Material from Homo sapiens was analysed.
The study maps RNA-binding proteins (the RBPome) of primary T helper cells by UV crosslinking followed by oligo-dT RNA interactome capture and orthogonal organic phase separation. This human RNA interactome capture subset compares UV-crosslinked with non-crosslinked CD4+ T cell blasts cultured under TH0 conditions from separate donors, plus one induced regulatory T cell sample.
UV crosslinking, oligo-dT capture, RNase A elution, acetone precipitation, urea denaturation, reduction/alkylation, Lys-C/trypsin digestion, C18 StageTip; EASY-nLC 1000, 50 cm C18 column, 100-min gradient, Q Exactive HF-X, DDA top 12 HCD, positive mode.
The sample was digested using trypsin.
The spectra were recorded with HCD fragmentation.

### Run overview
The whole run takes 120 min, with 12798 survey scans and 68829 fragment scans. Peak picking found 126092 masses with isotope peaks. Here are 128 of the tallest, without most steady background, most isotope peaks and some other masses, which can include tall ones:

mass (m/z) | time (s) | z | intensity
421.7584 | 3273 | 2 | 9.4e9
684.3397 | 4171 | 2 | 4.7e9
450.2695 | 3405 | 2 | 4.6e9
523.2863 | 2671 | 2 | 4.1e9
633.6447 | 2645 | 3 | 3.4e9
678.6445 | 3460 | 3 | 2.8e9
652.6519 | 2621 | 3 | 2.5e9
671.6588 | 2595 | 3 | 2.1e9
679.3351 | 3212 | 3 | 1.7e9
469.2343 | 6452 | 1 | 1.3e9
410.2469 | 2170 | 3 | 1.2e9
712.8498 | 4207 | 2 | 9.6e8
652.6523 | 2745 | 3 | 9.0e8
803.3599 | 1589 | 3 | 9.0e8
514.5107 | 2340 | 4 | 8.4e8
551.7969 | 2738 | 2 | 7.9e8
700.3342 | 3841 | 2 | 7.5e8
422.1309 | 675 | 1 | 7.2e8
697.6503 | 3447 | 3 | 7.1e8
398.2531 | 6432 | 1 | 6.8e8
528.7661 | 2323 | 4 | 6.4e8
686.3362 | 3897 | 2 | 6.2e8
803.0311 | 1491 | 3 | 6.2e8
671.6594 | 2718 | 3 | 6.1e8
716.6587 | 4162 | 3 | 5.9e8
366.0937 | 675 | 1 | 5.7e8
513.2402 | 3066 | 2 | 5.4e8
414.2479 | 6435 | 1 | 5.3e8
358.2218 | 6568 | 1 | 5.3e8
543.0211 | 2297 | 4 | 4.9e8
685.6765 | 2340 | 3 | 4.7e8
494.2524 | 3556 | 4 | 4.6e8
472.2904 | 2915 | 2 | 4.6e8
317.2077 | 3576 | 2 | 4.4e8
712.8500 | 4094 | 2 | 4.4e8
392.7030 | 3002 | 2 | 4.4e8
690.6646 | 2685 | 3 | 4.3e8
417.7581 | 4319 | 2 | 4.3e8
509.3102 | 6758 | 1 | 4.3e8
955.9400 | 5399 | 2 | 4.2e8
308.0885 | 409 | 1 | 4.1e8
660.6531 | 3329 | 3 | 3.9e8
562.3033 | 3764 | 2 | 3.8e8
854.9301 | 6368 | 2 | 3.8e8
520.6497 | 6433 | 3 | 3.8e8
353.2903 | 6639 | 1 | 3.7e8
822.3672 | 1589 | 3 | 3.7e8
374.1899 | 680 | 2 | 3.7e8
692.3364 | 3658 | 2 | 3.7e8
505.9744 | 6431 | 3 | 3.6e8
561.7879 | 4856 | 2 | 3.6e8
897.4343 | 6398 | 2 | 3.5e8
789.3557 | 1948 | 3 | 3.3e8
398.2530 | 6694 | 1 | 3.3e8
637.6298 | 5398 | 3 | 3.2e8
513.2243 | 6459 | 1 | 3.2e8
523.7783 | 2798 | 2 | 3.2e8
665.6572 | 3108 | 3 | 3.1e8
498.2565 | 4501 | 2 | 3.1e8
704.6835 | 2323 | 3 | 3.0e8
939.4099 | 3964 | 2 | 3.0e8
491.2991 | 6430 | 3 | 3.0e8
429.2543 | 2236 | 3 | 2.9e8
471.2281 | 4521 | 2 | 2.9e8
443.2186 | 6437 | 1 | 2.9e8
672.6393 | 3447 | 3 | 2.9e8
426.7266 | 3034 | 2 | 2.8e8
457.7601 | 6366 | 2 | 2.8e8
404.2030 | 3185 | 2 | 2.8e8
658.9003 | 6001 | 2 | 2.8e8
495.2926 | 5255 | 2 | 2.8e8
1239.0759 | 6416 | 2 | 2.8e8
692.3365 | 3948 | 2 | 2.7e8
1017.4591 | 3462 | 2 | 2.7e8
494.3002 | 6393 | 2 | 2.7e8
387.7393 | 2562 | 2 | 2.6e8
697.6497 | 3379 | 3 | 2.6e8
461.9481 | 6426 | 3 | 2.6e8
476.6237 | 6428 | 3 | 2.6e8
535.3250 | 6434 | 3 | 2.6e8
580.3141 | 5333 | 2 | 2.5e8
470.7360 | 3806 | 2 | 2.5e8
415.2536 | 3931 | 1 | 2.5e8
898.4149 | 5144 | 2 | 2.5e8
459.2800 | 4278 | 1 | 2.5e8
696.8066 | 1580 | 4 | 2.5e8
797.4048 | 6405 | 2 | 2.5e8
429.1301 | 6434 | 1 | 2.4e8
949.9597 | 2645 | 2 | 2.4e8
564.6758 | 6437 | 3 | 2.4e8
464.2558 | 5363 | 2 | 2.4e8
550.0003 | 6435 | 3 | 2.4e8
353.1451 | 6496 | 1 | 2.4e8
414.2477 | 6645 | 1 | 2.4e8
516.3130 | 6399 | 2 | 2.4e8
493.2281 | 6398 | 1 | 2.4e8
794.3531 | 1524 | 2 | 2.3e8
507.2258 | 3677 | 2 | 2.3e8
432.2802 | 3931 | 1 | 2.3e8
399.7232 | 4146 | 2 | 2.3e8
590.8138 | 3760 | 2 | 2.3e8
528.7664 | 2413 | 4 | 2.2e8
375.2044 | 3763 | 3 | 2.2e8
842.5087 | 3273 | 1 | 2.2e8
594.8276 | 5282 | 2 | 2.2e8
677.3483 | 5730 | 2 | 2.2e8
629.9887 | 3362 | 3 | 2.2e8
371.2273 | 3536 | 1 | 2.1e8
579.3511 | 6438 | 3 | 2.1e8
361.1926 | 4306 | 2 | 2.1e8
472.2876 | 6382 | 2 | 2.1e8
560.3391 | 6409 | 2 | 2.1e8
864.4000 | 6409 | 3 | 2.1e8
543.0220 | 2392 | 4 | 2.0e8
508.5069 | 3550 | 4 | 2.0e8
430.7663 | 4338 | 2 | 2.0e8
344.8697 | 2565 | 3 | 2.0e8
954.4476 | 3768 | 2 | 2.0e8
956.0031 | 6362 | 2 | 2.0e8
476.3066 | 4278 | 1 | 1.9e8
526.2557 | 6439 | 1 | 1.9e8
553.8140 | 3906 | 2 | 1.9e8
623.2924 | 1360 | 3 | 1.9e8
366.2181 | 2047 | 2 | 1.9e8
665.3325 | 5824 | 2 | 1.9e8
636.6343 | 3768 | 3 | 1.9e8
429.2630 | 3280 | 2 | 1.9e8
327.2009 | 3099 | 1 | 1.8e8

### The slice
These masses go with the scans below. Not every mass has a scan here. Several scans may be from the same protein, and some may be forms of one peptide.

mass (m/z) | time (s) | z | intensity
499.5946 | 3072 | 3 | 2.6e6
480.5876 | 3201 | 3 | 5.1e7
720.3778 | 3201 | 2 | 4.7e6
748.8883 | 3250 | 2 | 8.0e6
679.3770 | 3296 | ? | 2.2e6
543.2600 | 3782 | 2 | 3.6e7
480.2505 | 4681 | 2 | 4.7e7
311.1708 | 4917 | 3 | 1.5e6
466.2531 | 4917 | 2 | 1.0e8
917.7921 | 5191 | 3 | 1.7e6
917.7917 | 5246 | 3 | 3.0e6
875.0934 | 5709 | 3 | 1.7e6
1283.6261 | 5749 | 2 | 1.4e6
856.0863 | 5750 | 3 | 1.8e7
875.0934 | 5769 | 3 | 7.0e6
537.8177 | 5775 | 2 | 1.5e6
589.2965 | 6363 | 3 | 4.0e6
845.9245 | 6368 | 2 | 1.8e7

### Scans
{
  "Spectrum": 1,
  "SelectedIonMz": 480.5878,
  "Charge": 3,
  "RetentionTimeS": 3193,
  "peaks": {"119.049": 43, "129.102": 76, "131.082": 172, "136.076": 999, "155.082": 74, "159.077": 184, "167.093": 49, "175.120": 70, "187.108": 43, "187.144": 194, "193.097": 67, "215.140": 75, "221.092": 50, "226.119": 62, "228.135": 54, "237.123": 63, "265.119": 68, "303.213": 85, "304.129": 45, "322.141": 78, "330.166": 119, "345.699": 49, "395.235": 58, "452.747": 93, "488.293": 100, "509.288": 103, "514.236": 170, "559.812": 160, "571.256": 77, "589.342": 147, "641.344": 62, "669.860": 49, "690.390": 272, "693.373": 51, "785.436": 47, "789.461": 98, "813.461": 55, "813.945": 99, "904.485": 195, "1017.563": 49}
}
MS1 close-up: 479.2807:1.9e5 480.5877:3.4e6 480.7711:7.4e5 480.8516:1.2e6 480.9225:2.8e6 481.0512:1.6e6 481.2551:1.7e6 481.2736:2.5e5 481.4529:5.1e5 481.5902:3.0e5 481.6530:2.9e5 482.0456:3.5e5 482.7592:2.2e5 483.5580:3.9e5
Ion assignments: 303.213 y2; 488.293 y4; 589.342 y5; 690.390 y6; 345.699 y6++; 789.461 y7; 395.235 y7++; 904.485 y8; 452.747 y8++; 1017.563 y9; 509.288 y9++; 559.812 y10++; 641.344 y11++; 669.860 y12++; 159.077 b2; 322.141 b3; 129.102 y1-H2O; 304.129 b3-H2O; 131.082 a2; 187.144 int(TL-CO); 193.097 int(GY-CO); 215.140 int(TL); 221.092 int(GY); 237.123 int(YT-CO); 265.119 int(YT); 330.166 int(TLD); 136.076 immonium Y
Candidates:
- TGYTLDVTTGQRK - 99%

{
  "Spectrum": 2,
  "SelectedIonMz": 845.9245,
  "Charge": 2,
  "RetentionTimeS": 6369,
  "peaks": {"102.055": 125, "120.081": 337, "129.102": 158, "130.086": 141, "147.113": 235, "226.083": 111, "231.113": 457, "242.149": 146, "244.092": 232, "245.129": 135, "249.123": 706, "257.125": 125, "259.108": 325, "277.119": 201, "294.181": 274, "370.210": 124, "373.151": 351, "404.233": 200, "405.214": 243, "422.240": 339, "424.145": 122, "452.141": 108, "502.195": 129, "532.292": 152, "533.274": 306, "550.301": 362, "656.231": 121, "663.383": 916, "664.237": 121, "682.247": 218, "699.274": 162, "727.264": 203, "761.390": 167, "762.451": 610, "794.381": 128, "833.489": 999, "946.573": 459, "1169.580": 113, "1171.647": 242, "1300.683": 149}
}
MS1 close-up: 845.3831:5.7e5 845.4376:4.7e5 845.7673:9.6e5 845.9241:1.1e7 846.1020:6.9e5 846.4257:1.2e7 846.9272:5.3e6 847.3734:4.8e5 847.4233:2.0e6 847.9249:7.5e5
Ion assignments: 147.113 y1; 294.181 y2; 422.240 y3; 550.301 y4; 663.383 y5; 762.451 y6; 833.489 y7; 946.573 y8; 1171.647 y11; 1300.683 y12; 277.119 b2; 129.102 y1-H2O; 130.086 y1-NH3; 404.233 y3-H2O; 405.214 y3-NH3; 532.292 y4-H2O; 533.274 y4-NH3; 259.108 b2-H2O; 373.151 b3-H2O; 502.195 b4-H2O; 656.231 b6-H2O; 727.264 b7-H2O; 102.055 a1; 249.123 a2; 226.083 int(D[-18.0106]GA); 242.149 int(LQ); 244.092 int(NE); 257.125 int(QQ); 370.210 int(LQQ); 120.081 immonium F
Candidates:
- EFNED[-18.0106]GALAVLQQFK - 90%

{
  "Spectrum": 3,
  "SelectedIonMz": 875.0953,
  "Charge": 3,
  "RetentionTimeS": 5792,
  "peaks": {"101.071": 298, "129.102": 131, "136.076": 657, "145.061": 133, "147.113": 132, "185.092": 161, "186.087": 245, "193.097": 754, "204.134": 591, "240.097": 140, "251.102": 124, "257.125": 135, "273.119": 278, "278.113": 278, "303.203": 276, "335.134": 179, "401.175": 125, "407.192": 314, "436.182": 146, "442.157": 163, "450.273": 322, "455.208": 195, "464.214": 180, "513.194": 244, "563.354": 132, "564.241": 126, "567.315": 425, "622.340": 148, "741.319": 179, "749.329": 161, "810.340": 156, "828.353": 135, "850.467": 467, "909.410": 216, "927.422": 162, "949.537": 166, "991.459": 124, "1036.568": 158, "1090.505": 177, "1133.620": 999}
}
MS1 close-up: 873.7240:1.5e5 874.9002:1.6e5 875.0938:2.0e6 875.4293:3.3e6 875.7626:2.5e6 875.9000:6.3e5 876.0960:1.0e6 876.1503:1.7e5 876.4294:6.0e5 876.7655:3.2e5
Ion assignments: 147.113 y1; 204.134 y2; 303.203 y3; 450.273 y4; 563.354 y5; 850.467 y8; 949.537 y9; 1036.568 y10; 1133.620 y11; 567.315 y11++; 278.113 b2; 335.134 b3; 741.319 b7; 828.353 b8; 927.422 b9; 129.102 y1-H2O; 622.340 y12-H2O++; 810.340 b8-H2O; 909.410 b9-H2O; 193.097 a1; 145.061 int(SG); 185.092 int(PS); 186.087 int(GQ); 251.102 int(YS); 257.125 int(QQ); 273.119 int(SGQ); 401.175 int(SGQQ); 407.192 int(PPPD); 436.182 int(YSGQ); 101.071 immonium Q; 136.076 immonium Y
Candidates:
- [+57.0215]-YGGPPPDSVYSGQQPSVGTEIFVGK - 60%
- YGGPPPD[+57.0215]SVYSGQQPSVGTEIFVGK - 5%

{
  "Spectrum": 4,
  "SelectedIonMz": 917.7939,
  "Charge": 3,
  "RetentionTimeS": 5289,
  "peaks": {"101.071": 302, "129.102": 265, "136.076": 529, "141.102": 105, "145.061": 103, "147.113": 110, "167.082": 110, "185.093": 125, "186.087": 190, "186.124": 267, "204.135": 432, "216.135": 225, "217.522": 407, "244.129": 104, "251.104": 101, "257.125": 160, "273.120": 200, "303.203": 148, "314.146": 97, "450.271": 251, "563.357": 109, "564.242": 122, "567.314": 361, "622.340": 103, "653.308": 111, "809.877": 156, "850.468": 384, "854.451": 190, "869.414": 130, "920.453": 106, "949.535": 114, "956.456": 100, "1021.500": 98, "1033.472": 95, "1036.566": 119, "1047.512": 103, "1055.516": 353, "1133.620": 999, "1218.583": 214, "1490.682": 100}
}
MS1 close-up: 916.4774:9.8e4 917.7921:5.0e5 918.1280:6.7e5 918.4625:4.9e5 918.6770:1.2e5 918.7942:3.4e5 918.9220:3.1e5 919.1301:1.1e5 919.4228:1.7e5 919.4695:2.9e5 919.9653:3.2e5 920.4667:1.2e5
Ion assignments: 147.113 y1; 204.135 y2; 303.203 y3; 450.271 y4; 563.357 y5; 850.468 y8; 949.535 y9; 1036.566 y10; 1133.620 y11; 567.314 y11++; 869.414 b8; 956.456 b9; 1055.516 b10; 1218.583 b11; 653.308 b12++; 1490.682 b14; 809.877 b15++; 129.102 y1-H2O; 186.124 y2-H2O; 622.340 y12-H2O++; 145.061 int(SG); 167.082 int(PS-H2O); 185.093 int(PS); 186.087 int(GQ); 244.129 int(SVG); 251.104 int(YS); 257.125 int(QQ); 273.120 int(SGQ); 314.146 int(GQQ); 101.071 immonium Q; 136.076 immonium Y
Candidates:
- KYGGPPPD[+57.0215]SVYSGQQPSVGTEIFVGK - 50%
- [+57.0215]-KYGGPPPDSVYSGQQPSVGTEIFVGK - 15%

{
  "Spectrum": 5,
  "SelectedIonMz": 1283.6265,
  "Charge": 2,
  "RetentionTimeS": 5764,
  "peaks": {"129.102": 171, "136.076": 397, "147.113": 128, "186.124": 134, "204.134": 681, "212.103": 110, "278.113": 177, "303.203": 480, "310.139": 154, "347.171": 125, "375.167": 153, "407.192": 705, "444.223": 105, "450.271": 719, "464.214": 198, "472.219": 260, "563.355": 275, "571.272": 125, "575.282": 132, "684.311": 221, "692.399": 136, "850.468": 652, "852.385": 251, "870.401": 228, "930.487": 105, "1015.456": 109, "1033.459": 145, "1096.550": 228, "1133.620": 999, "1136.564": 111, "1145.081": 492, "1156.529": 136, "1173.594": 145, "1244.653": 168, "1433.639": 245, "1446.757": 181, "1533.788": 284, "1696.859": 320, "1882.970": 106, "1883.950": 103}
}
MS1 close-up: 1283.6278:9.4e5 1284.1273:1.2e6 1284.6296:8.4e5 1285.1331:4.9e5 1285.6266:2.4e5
Ion assignments: 147.113 y1; 204.134 y2; 303.203 y3; 450.271 y4; 563.355 y5; 692.399 y6; 850.468 y8; 1133.620 y11; 1446.757 y14; 1533.788 y15; 1696.859 y16; 1882.970 y18; 1096.550 y21++; 1145.081 y22++; 1173.594 y23++; 278.113 b3; 375.167 b4; 472.219 b5; 870.401 b9; 1033.459 b10; 1433.639 b14; 129.102 y1-H2O; 186.124 y2-H2O; 1244.653 y12-NH3; 1136.564 y22-NH3++; 852.385 b9-H2O; 1015.456 b10-H2O; 347.171 a4; 444.223 a5; 212.103 int(GGP); 310.139 int(PPD); 407.192 int(PPPD); 571.272 int(PSVGTE); 136.076 immonium Y
Candidates:
- YGGPPPDSVYSGQQPSVGTEIFVGK - 99%

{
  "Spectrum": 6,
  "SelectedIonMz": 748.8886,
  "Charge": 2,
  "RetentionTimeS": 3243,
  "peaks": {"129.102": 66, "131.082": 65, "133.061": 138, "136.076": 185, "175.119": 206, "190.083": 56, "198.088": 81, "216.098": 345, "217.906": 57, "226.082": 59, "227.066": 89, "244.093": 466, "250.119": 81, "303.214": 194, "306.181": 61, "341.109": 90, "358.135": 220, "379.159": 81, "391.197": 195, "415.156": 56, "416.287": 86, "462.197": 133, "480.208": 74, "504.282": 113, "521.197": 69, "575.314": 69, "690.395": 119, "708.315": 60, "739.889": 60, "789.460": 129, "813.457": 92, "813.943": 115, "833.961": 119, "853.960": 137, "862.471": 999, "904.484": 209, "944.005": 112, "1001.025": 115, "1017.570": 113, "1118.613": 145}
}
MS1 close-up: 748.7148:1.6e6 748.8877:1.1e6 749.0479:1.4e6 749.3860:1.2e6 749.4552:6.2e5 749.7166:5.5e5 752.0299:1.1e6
Relative to scan 1, the neutral mass is about 57.02 Da heavier. Recurring here: that scan's y2, y6, y7, y8 and y9. Moved by the same mass: scan 1's b2 to 216.098, b3 to 379.159.
Ion assignments: 303.214 y2; 690.395 y6; 789.460 y7; 904.484 y8; 1017.570 y9; 1118.613 y10; 216.098 b2; 379.159 b3; 480.208 b4; 708.315 b6; 129.102 y1-H2O; 198.088 b2-H2O; 462.197 b4-H2O; 131.082 a1; 739.889 p-H2O++; 136.076 immonium Y
Candidates:
- [+57.0215]-TGYTLDVTTGQRK - 70%

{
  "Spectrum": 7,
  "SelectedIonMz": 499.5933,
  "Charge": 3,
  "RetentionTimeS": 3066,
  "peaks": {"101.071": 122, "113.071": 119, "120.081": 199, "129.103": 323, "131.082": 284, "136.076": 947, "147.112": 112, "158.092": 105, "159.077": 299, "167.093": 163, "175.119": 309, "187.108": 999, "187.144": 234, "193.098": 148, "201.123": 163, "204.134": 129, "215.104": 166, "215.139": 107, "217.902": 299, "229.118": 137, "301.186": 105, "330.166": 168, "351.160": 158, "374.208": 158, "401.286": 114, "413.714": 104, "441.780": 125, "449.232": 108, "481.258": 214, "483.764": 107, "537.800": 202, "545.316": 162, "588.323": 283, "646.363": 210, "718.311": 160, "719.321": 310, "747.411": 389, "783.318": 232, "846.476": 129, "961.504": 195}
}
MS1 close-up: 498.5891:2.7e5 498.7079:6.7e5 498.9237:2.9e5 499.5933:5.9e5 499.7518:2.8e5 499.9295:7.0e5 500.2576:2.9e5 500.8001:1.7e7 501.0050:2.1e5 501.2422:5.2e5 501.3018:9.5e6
Ion assignments: none
Candidates: unassigned

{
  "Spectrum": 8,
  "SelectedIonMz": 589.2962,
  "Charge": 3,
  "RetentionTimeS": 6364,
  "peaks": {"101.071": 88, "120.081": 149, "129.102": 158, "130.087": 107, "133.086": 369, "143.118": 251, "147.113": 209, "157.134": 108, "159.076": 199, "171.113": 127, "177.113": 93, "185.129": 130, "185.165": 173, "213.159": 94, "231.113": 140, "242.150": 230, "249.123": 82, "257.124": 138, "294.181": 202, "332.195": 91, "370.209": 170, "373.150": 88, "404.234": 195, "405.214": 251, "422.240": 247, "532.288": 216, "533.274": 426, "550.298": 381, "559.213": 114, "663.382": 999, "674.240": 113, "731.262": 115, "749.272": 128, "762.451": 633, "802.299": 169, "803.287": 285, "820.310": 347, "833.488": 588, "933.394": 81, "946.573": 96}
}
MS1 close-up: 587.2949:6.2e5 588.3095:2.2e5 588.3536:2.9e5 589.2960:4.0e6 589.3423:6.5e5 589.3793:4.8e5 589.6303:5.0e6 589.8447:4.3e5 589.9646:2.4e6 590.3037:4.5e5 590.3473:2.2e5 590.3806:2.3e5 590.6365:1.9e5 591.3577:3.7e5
Against scan 2, this peptide measures about 75.03 Da heavier. Recurring here: scan 2's y1, y2, y3, y4, y5, y6, y7 and y8.
Ion assignments: 147.113 y1; 294.181 y2; 422.240 y3; 550.298 y4; 663.382 y5; 332.195 y5++; 762.451 y6; 833.488 y7; 946.573 y8; 749.272 b6; 820.310 b7; 933.394 b8; 129.102 y1-H2O; 130.087 y1-NH3; 405.214 y3-NH3; 532.288 y4-H2O; 533.274 y4-NH3; 373.150 b3-H2O; 559.213 b4-H2O; 674.240 b5-H2O; 731.262 b6-H2O; 802.299 b7-H2O; 803.287 b7-NH3; 249.123 a2; 143.118 int(AV-CO); 157.134 int(AL-CO); 171.113 int(AV); 185.129 int(AL); 185.165 int(VL-CO); 213.159 int(VL); 242.150 int(LQ); 257.124 int(QQ); 370.209 int(LQQ); 101.071 immonium Q; 120.081 immonium F
Candidates:
- EFNE[+57.0215]DGALAVLQQFK - 50%
- [+57.0215]-EFNEDGALAVLQQFK - 10%
- EFNED[+57.0215]GALAVLQQFK - 5%

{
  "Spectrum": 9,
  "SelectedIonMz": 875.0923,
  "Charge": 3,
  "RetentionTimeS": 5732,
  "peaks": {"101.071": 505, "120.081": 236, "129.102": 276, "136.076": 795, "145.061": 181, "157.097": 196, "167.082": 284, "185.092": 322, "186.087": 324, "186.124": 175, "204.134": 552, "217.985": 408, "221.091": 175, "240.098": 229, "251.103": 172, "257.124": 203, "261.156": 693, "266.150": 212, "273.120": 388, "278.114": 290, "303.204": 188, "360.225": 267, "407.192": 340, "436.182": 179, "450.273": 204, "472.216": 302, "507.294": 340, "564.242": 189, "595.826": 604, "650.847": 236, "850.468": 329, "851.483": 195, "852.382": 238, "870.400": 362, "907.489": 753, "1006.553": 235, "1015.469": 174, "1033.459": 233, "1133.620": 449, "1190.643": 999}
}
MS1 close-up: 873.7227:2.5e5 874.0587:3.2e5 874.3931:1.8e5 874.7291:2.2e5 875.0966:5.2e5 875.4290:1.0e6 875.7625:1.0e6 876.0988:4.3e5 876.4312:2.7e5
Compared with scan 5, this peptide measures about 57.02 Da heavier. The peaks in common include scan 5's b3, b5, b9, b10, y2, y3 and y4. Shifted by that mass: that scan's y8 to 907.489, y11 to 1190.643.
Ion assignments: 204.134 y2; 303.204 y3; 450.273 y4; 850.468 y7; 907.489 y8; 1006.553 y9; 1190.643 y11; 595.826 y11++; 221.091 b2; 278.114 b3; 472.216 b5; 870.400 b9; 1033.459 b10; 129.102 y1-H2O; 186.124 y2-H2O; 650.847 y12-H2O++; 852.382 b9-H2O; 145.061 int(SG); 157.097 int(VG); 167.082 int(PS-H2O); 185.092 int(PS); 186.087 int(GQ); 251.103 int(YS); 257.124 int(QQ); 273.120 int(SGQ); 407.192 int(PPPD); 436.182 int(YSGQ); 101.071 immonium Q; 120.081 immonium F; 136.076 immonium Y
Candidates:
- YGGPPPDSVYSGQQPSVGTE[+57.0215]IFVGK - 65%

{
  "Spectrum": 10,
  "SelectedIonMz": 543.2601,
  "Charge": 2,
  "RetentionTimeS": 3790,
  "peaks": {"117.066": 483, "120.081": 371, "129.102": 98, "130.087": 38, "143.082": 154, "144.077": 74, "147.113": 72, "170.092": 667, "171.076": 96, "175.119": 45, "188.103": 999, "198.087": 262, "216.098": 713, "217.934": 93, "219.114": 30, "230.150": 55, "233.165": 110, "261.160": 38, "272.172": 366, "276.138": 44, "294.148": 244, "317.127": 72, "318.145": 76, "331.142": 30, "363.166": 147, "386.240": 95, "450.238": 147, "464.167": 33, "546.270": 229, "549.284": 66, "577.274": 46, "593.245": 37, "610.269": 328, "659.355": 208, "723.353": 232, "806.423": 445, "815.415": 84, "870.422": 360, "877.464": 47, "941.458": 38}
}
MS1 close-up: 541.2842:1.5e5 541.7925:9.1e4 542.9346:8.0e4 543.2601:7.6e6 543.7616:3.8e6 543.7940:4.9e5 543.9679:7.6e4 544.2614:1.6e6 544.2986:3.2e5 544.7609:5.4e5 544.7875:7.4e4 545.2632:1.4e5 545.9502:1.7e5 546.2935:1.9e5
Ion assignments: 147.113 y1; 294.148 y2; 450.238 y4; 610.269 y5; 723.353 y6; 870.422 y7; 941.458 y8; 216.098 b2; 363.166 b3; 129.102 y1-H2O; 130.087 y1-NH3; 230.150 y2-CH4SO; 276.138 y2-H2O; 386.240 y4-CH4SO; 546.270 y5-CH4SO; 593.245 y5-NH3; 659.355 y6-CH4SO; 806.423 y7-CH4SO; 877.464 y8-CH4SO; 198.087 b2-H2O; 117.066 a1; 188.103 a2; 219.114 int(AF); 233.165 int(FL-CO); 261.160 int(FL); 317.127 int(C[+57.0215]GV); 331.142 int(LC[+57.0215]G); 464.167 int(C[+57.0215]GVM[+15.9949]); 120.081 immonium F
Candidates:
- [+57.0215]-SAFLC[+57.0215]GVM[+15.9949]K - 90%

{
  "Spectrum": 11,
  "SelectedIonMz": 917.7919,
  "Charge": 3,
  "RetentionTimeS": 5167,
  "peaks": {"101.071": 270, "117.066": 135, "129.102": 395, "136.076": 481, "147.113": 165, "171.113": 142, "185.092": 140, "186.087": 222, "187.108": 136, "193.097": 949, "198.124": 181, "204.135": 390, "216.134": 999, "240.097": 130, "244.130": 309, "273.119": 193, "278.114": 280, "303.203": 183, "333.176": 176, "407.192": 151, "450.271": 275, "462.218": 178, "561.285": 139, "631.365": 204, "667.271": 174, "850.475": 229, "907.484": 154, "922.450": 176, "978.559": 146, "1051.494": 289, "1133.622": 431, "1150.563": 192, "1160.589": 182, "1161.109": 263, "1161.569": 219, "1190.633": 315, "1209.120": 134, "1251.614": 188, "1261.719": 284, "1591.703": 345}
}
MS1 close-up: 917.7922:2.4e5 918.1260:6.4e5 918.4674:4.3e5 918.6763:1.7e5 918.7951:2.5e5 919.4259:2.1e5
Ion assignments: 147.113 y1; 204.135 y2; 303.203 y3; 450.271 y4; 850.475 y7; 907.484 y8; 1190.633 y11; 1161.569 b11; 129.102 y1-H2O; 187.108 y2-NH3; 244.130 int(SVG); 273.119 int(SGQ); 278.114 int(YGG); 407.192 int(PPPD); 101.071 immonium Q; 136.076 immonium Y
Candidates:
- KYGGPPPDSVYSGQQPSVGTE[+57.0215]IFVGK - 20%
- KYGGPPPD[+57.0215]SVYSGQQPSVGTEIFVGK - 10%

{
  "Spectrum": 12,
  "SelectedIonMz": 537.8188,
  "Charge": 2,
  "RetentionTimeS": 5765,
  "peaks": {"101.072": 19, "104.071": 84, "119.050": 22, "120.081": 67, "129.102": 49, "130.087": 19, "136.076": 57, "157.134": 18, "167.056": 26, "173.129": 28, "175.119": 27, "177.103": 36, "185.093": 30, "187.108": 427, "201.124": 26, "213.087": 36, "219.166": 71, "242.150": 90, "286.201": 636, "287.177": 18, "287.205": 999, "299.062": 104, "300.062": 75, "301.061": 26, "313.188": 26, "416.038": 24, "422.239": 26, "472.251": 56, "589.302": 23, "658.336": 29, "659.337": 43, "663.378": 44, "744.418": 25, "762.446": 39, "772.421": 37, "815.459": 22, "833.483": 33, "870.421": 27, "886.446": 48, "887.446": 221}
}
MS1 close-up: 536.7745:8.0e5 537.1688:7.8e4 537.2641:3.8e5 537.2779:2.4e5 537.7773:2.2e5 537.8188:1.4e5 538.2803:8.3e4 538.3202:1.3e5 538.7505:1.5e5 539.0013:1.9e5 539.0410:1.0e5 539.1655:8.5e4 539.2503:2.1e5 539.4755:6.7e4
Compared with scan 2, the neutral mass is about 616.21 Da lighter. The peaks in common include that scan's y3, y5, y6 and y7.
Ion assignments: 422.239 y3; 663.378 y5; 762.446 y6; 833.483 y7; 242.150 b3; 313.188 b4; 129.102 y1-H2O; 130.087 y1-NH3; 101.072 a2; 120.081 immonium F
Candidates:
- GALAVLQQFK - 75%

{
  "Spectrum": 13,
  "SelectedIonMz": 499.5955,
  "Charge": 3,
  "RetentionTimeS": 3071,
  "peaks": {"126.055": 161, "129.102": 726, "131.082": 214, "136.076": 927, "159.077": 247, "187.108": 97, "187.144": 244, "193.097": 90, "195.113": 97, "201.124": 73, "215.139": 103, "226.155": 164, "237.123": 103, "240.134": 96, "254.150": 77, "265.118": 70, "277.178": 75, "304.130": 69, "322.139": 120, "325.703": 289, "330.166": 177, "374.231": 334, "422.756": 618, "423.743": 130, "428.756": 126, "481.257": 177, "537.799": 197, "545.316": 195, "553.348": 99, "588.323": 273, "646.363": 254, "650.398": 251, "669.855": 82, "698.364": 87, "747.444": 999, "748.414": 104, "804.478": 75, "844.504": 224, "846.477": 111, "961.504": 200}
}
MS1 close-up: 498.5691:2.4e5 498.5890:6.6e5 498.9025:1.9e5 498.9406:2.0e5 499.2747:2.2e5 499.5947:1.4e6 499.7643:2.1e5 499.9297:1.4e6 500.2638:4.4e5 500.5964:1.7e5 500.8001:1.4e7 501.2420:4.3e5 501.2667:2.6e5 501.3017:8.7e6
Ion assignments: none
Candidates: not identified

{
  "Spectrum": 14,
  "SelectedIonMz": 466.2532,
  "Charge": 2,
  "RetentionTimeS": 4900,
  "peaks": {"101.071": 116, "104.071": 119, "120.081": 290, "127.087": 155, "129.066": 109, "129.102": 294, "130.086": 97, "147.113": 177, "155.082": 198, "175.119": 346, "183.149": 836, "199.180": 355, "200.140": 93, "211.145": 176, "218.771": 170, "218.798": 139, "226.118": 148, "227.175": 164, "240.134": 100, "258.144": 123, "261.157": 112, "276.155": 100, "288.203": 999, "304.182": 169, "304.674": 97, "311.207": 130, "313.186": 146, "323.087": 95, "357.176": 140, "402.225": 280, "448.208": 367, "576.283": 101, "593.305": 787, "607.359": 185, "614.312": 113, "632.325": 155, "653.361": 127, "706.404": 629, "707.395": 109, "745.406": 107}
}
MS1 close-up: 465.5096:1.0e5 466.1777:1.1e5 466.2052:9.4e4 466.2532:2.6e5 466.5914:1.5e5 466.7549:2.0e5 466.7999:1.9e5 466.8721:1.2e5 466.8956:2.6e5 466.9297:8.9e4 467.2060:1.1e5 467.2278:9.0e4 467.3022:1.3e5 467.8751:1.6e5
Ion assignments: 175.119 y1; 288.203 y2; 593.305 y4; 402.225 y6++; 129.066 b2; 226.118 b3; 576.283 y4-NH3; 101.071 a2
Candidates:
- AGPIW[+3.9949]DLR - 90%

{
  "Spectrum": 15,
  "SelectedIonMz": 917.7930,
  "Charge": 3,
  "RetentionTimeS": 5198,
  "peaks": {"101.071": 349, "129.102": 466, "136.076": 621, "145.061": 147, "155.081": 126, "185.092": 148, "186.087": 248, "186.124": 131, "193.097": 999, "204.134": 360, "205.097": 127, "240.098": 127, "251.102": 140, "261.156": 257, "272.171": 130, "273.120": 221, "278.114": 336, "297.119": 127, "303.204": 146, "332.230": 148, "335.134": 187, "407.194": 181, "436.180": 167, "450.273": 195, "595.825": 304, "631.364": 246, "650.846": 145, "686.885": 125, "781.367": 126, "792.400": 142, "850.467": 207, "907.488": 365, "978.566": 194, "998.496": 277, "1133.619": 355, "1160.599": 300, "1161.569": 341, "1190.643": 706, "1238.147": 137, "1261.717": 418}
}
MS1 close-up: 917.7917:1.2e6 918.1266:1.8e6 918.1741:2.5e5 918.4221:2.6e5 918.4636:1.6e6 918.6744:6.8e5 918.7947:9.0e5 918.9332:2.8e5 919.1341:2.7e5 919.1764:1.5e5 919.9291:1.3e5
Ion assignments: 204.134 y2; 303.204 y3; 450.273 y4; 850.467 y7; 907.488 y8; 1190.643 y11; 595.825 y11++; 998.496 b10; 1161.569 b11; 781.367 b15++; 129.102 y1-H2O; 186.124 y2-H2O; 650.846 y12-H2O++; 273.120 int(SGQ); 278.114 int(YGG); 407.194 int(PPPD); 436.180 int(YSGQ); 101.071 immonium Q; 136.076 immonium Y
Candidates:
- KYGGPPPDSVYSGQQPSVGTE[+57.0215]IFVGK - 40%

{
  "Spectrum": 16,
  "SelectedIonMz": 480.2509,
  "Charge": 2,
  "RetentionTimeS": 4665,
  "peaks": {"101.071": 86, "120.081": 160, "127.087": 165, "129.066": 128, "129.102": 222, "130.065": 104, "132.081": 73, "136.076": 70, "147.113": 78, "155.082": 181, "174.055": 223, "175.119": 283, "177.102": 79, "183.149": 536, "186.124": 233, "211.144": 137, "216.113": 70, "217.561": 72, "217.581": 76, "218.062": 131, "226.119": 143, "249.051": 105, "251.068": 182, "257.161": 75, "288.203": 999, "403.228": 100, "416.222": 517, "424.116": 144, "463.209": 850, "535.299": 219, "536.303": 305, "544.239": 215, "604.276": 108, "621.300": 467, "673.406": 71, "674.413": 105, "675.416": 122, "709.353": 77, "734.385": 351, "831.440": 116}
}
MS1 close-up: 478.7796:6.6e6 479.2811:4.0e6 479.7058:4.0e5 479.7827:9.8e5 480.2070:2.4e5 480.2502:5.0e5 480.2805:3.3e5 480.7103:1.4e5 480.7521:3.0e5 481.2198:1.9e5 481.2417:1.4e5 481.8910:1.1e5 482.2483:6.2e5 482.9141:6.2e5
Compared with scan 14, this peptide measures about 28.00 Da heavier. The peaks in common include scan 14's b2, b3, y1 and y2. Moved by the same mass, divided by the ion's charge: that scan's y4 to 621.300, y6++ to 416.222.
Ion assignments: 175.119 y1; 288.203 y2; 403.228 y3; 621.300 y4; 734.385 y5; 831.440 y6; 416.222 y6++; 129.066 b2; 226.119 b3; 604.276 y4-NH3; 101.071 a2; 544.239 int(PIW[+31.9898]D)
Candidates:
- AGPIW[+31.9898]DLR - 90%

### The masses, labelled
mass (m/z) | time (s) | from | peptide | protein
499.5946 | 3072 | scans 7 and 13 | unknown | -
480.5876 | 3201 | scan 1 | TGYTLDVTTGQRK | SYNCRIP (or a close relative)
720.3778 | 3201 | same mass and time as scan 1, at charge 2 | TGYTLDVTTGQRK | SYNCRIP (or a close relative)
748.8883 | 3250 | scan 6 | [+57.0215]-TGYTLDVTTGQRK (uncertain) | SYNCRIP (or a close relative), if the peptide is right
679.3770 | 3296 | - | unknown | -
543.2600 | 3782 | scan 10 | [+57.0215]-SAFLC[+57.0215]GVM[+15.9949]K | SYNCRIP (or a close relative)
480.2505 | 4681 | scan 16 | AGPIW[+31.9898]DLR | SYNCRIP (or a close relative)
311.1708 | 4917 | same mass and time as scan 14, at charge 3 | AGPIW[+3.9949]DLR | SYNCRIP (or a close relative)
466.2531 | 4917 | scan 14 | AGPIW[+3.9949]DLR | SYNCRIP (or a close relative)
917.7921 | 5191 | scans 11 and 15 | KYGGPPPDSVYSGQQPSVGTE[+57.0215]IFVGK (only a guess) | SYNCRIP, if the peptide is right
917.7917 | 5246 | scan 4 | KYGGPPPD[+57.0215]SVYSGQQPSVGTEIFVGK (uncertain) | SYNCRIP, if the peptide is right
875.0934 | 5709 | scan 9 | YGGPPPDSVYSGQQPSVGTE[+57.0215]IFVGK (uncertain) | SYNCRIP, if the peptide is right
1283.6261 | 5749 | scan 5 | YGGPPPDSVYSGQQPSVGTEIFVGK | SYNCRIP
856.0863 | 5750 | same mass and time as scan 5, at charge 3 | YGGPPPDSVYSGQQPSVGTEIFVGK | SYNCRIP
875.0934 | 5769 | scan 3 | [+57.0215]-YGGPPPDSVYSGQQPSVGTEIFVGK (uncertain) | SYNCRIP, if the peptide is right
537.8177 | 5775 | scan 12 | GALAVLQQFK (uncertain) | SYNCRIP, if the peptide is right
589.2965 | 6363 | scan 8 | EFNE[+57.0215]DGALAVLQQFK (uncertain) | SYNCRIP, if the peptide is right
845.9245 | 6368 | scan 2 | EFNED[-18.0106]GALAVLQQFK | SYNCRIP

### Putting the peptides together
- Scans 1, 2, 5, 10, 14 and 16: 5 peptides of Heterogeneous nuclear ribonucleoprotein Q (SYNCRIP, O60506). These scans cover residues 67-81, 92-100, 131-168 and 185-192 of its 623 residues. 3 of the peptides could also come from a close relative. Scans 3, 4, 6, 8, 9, 11, 12 and 15 may belong here too.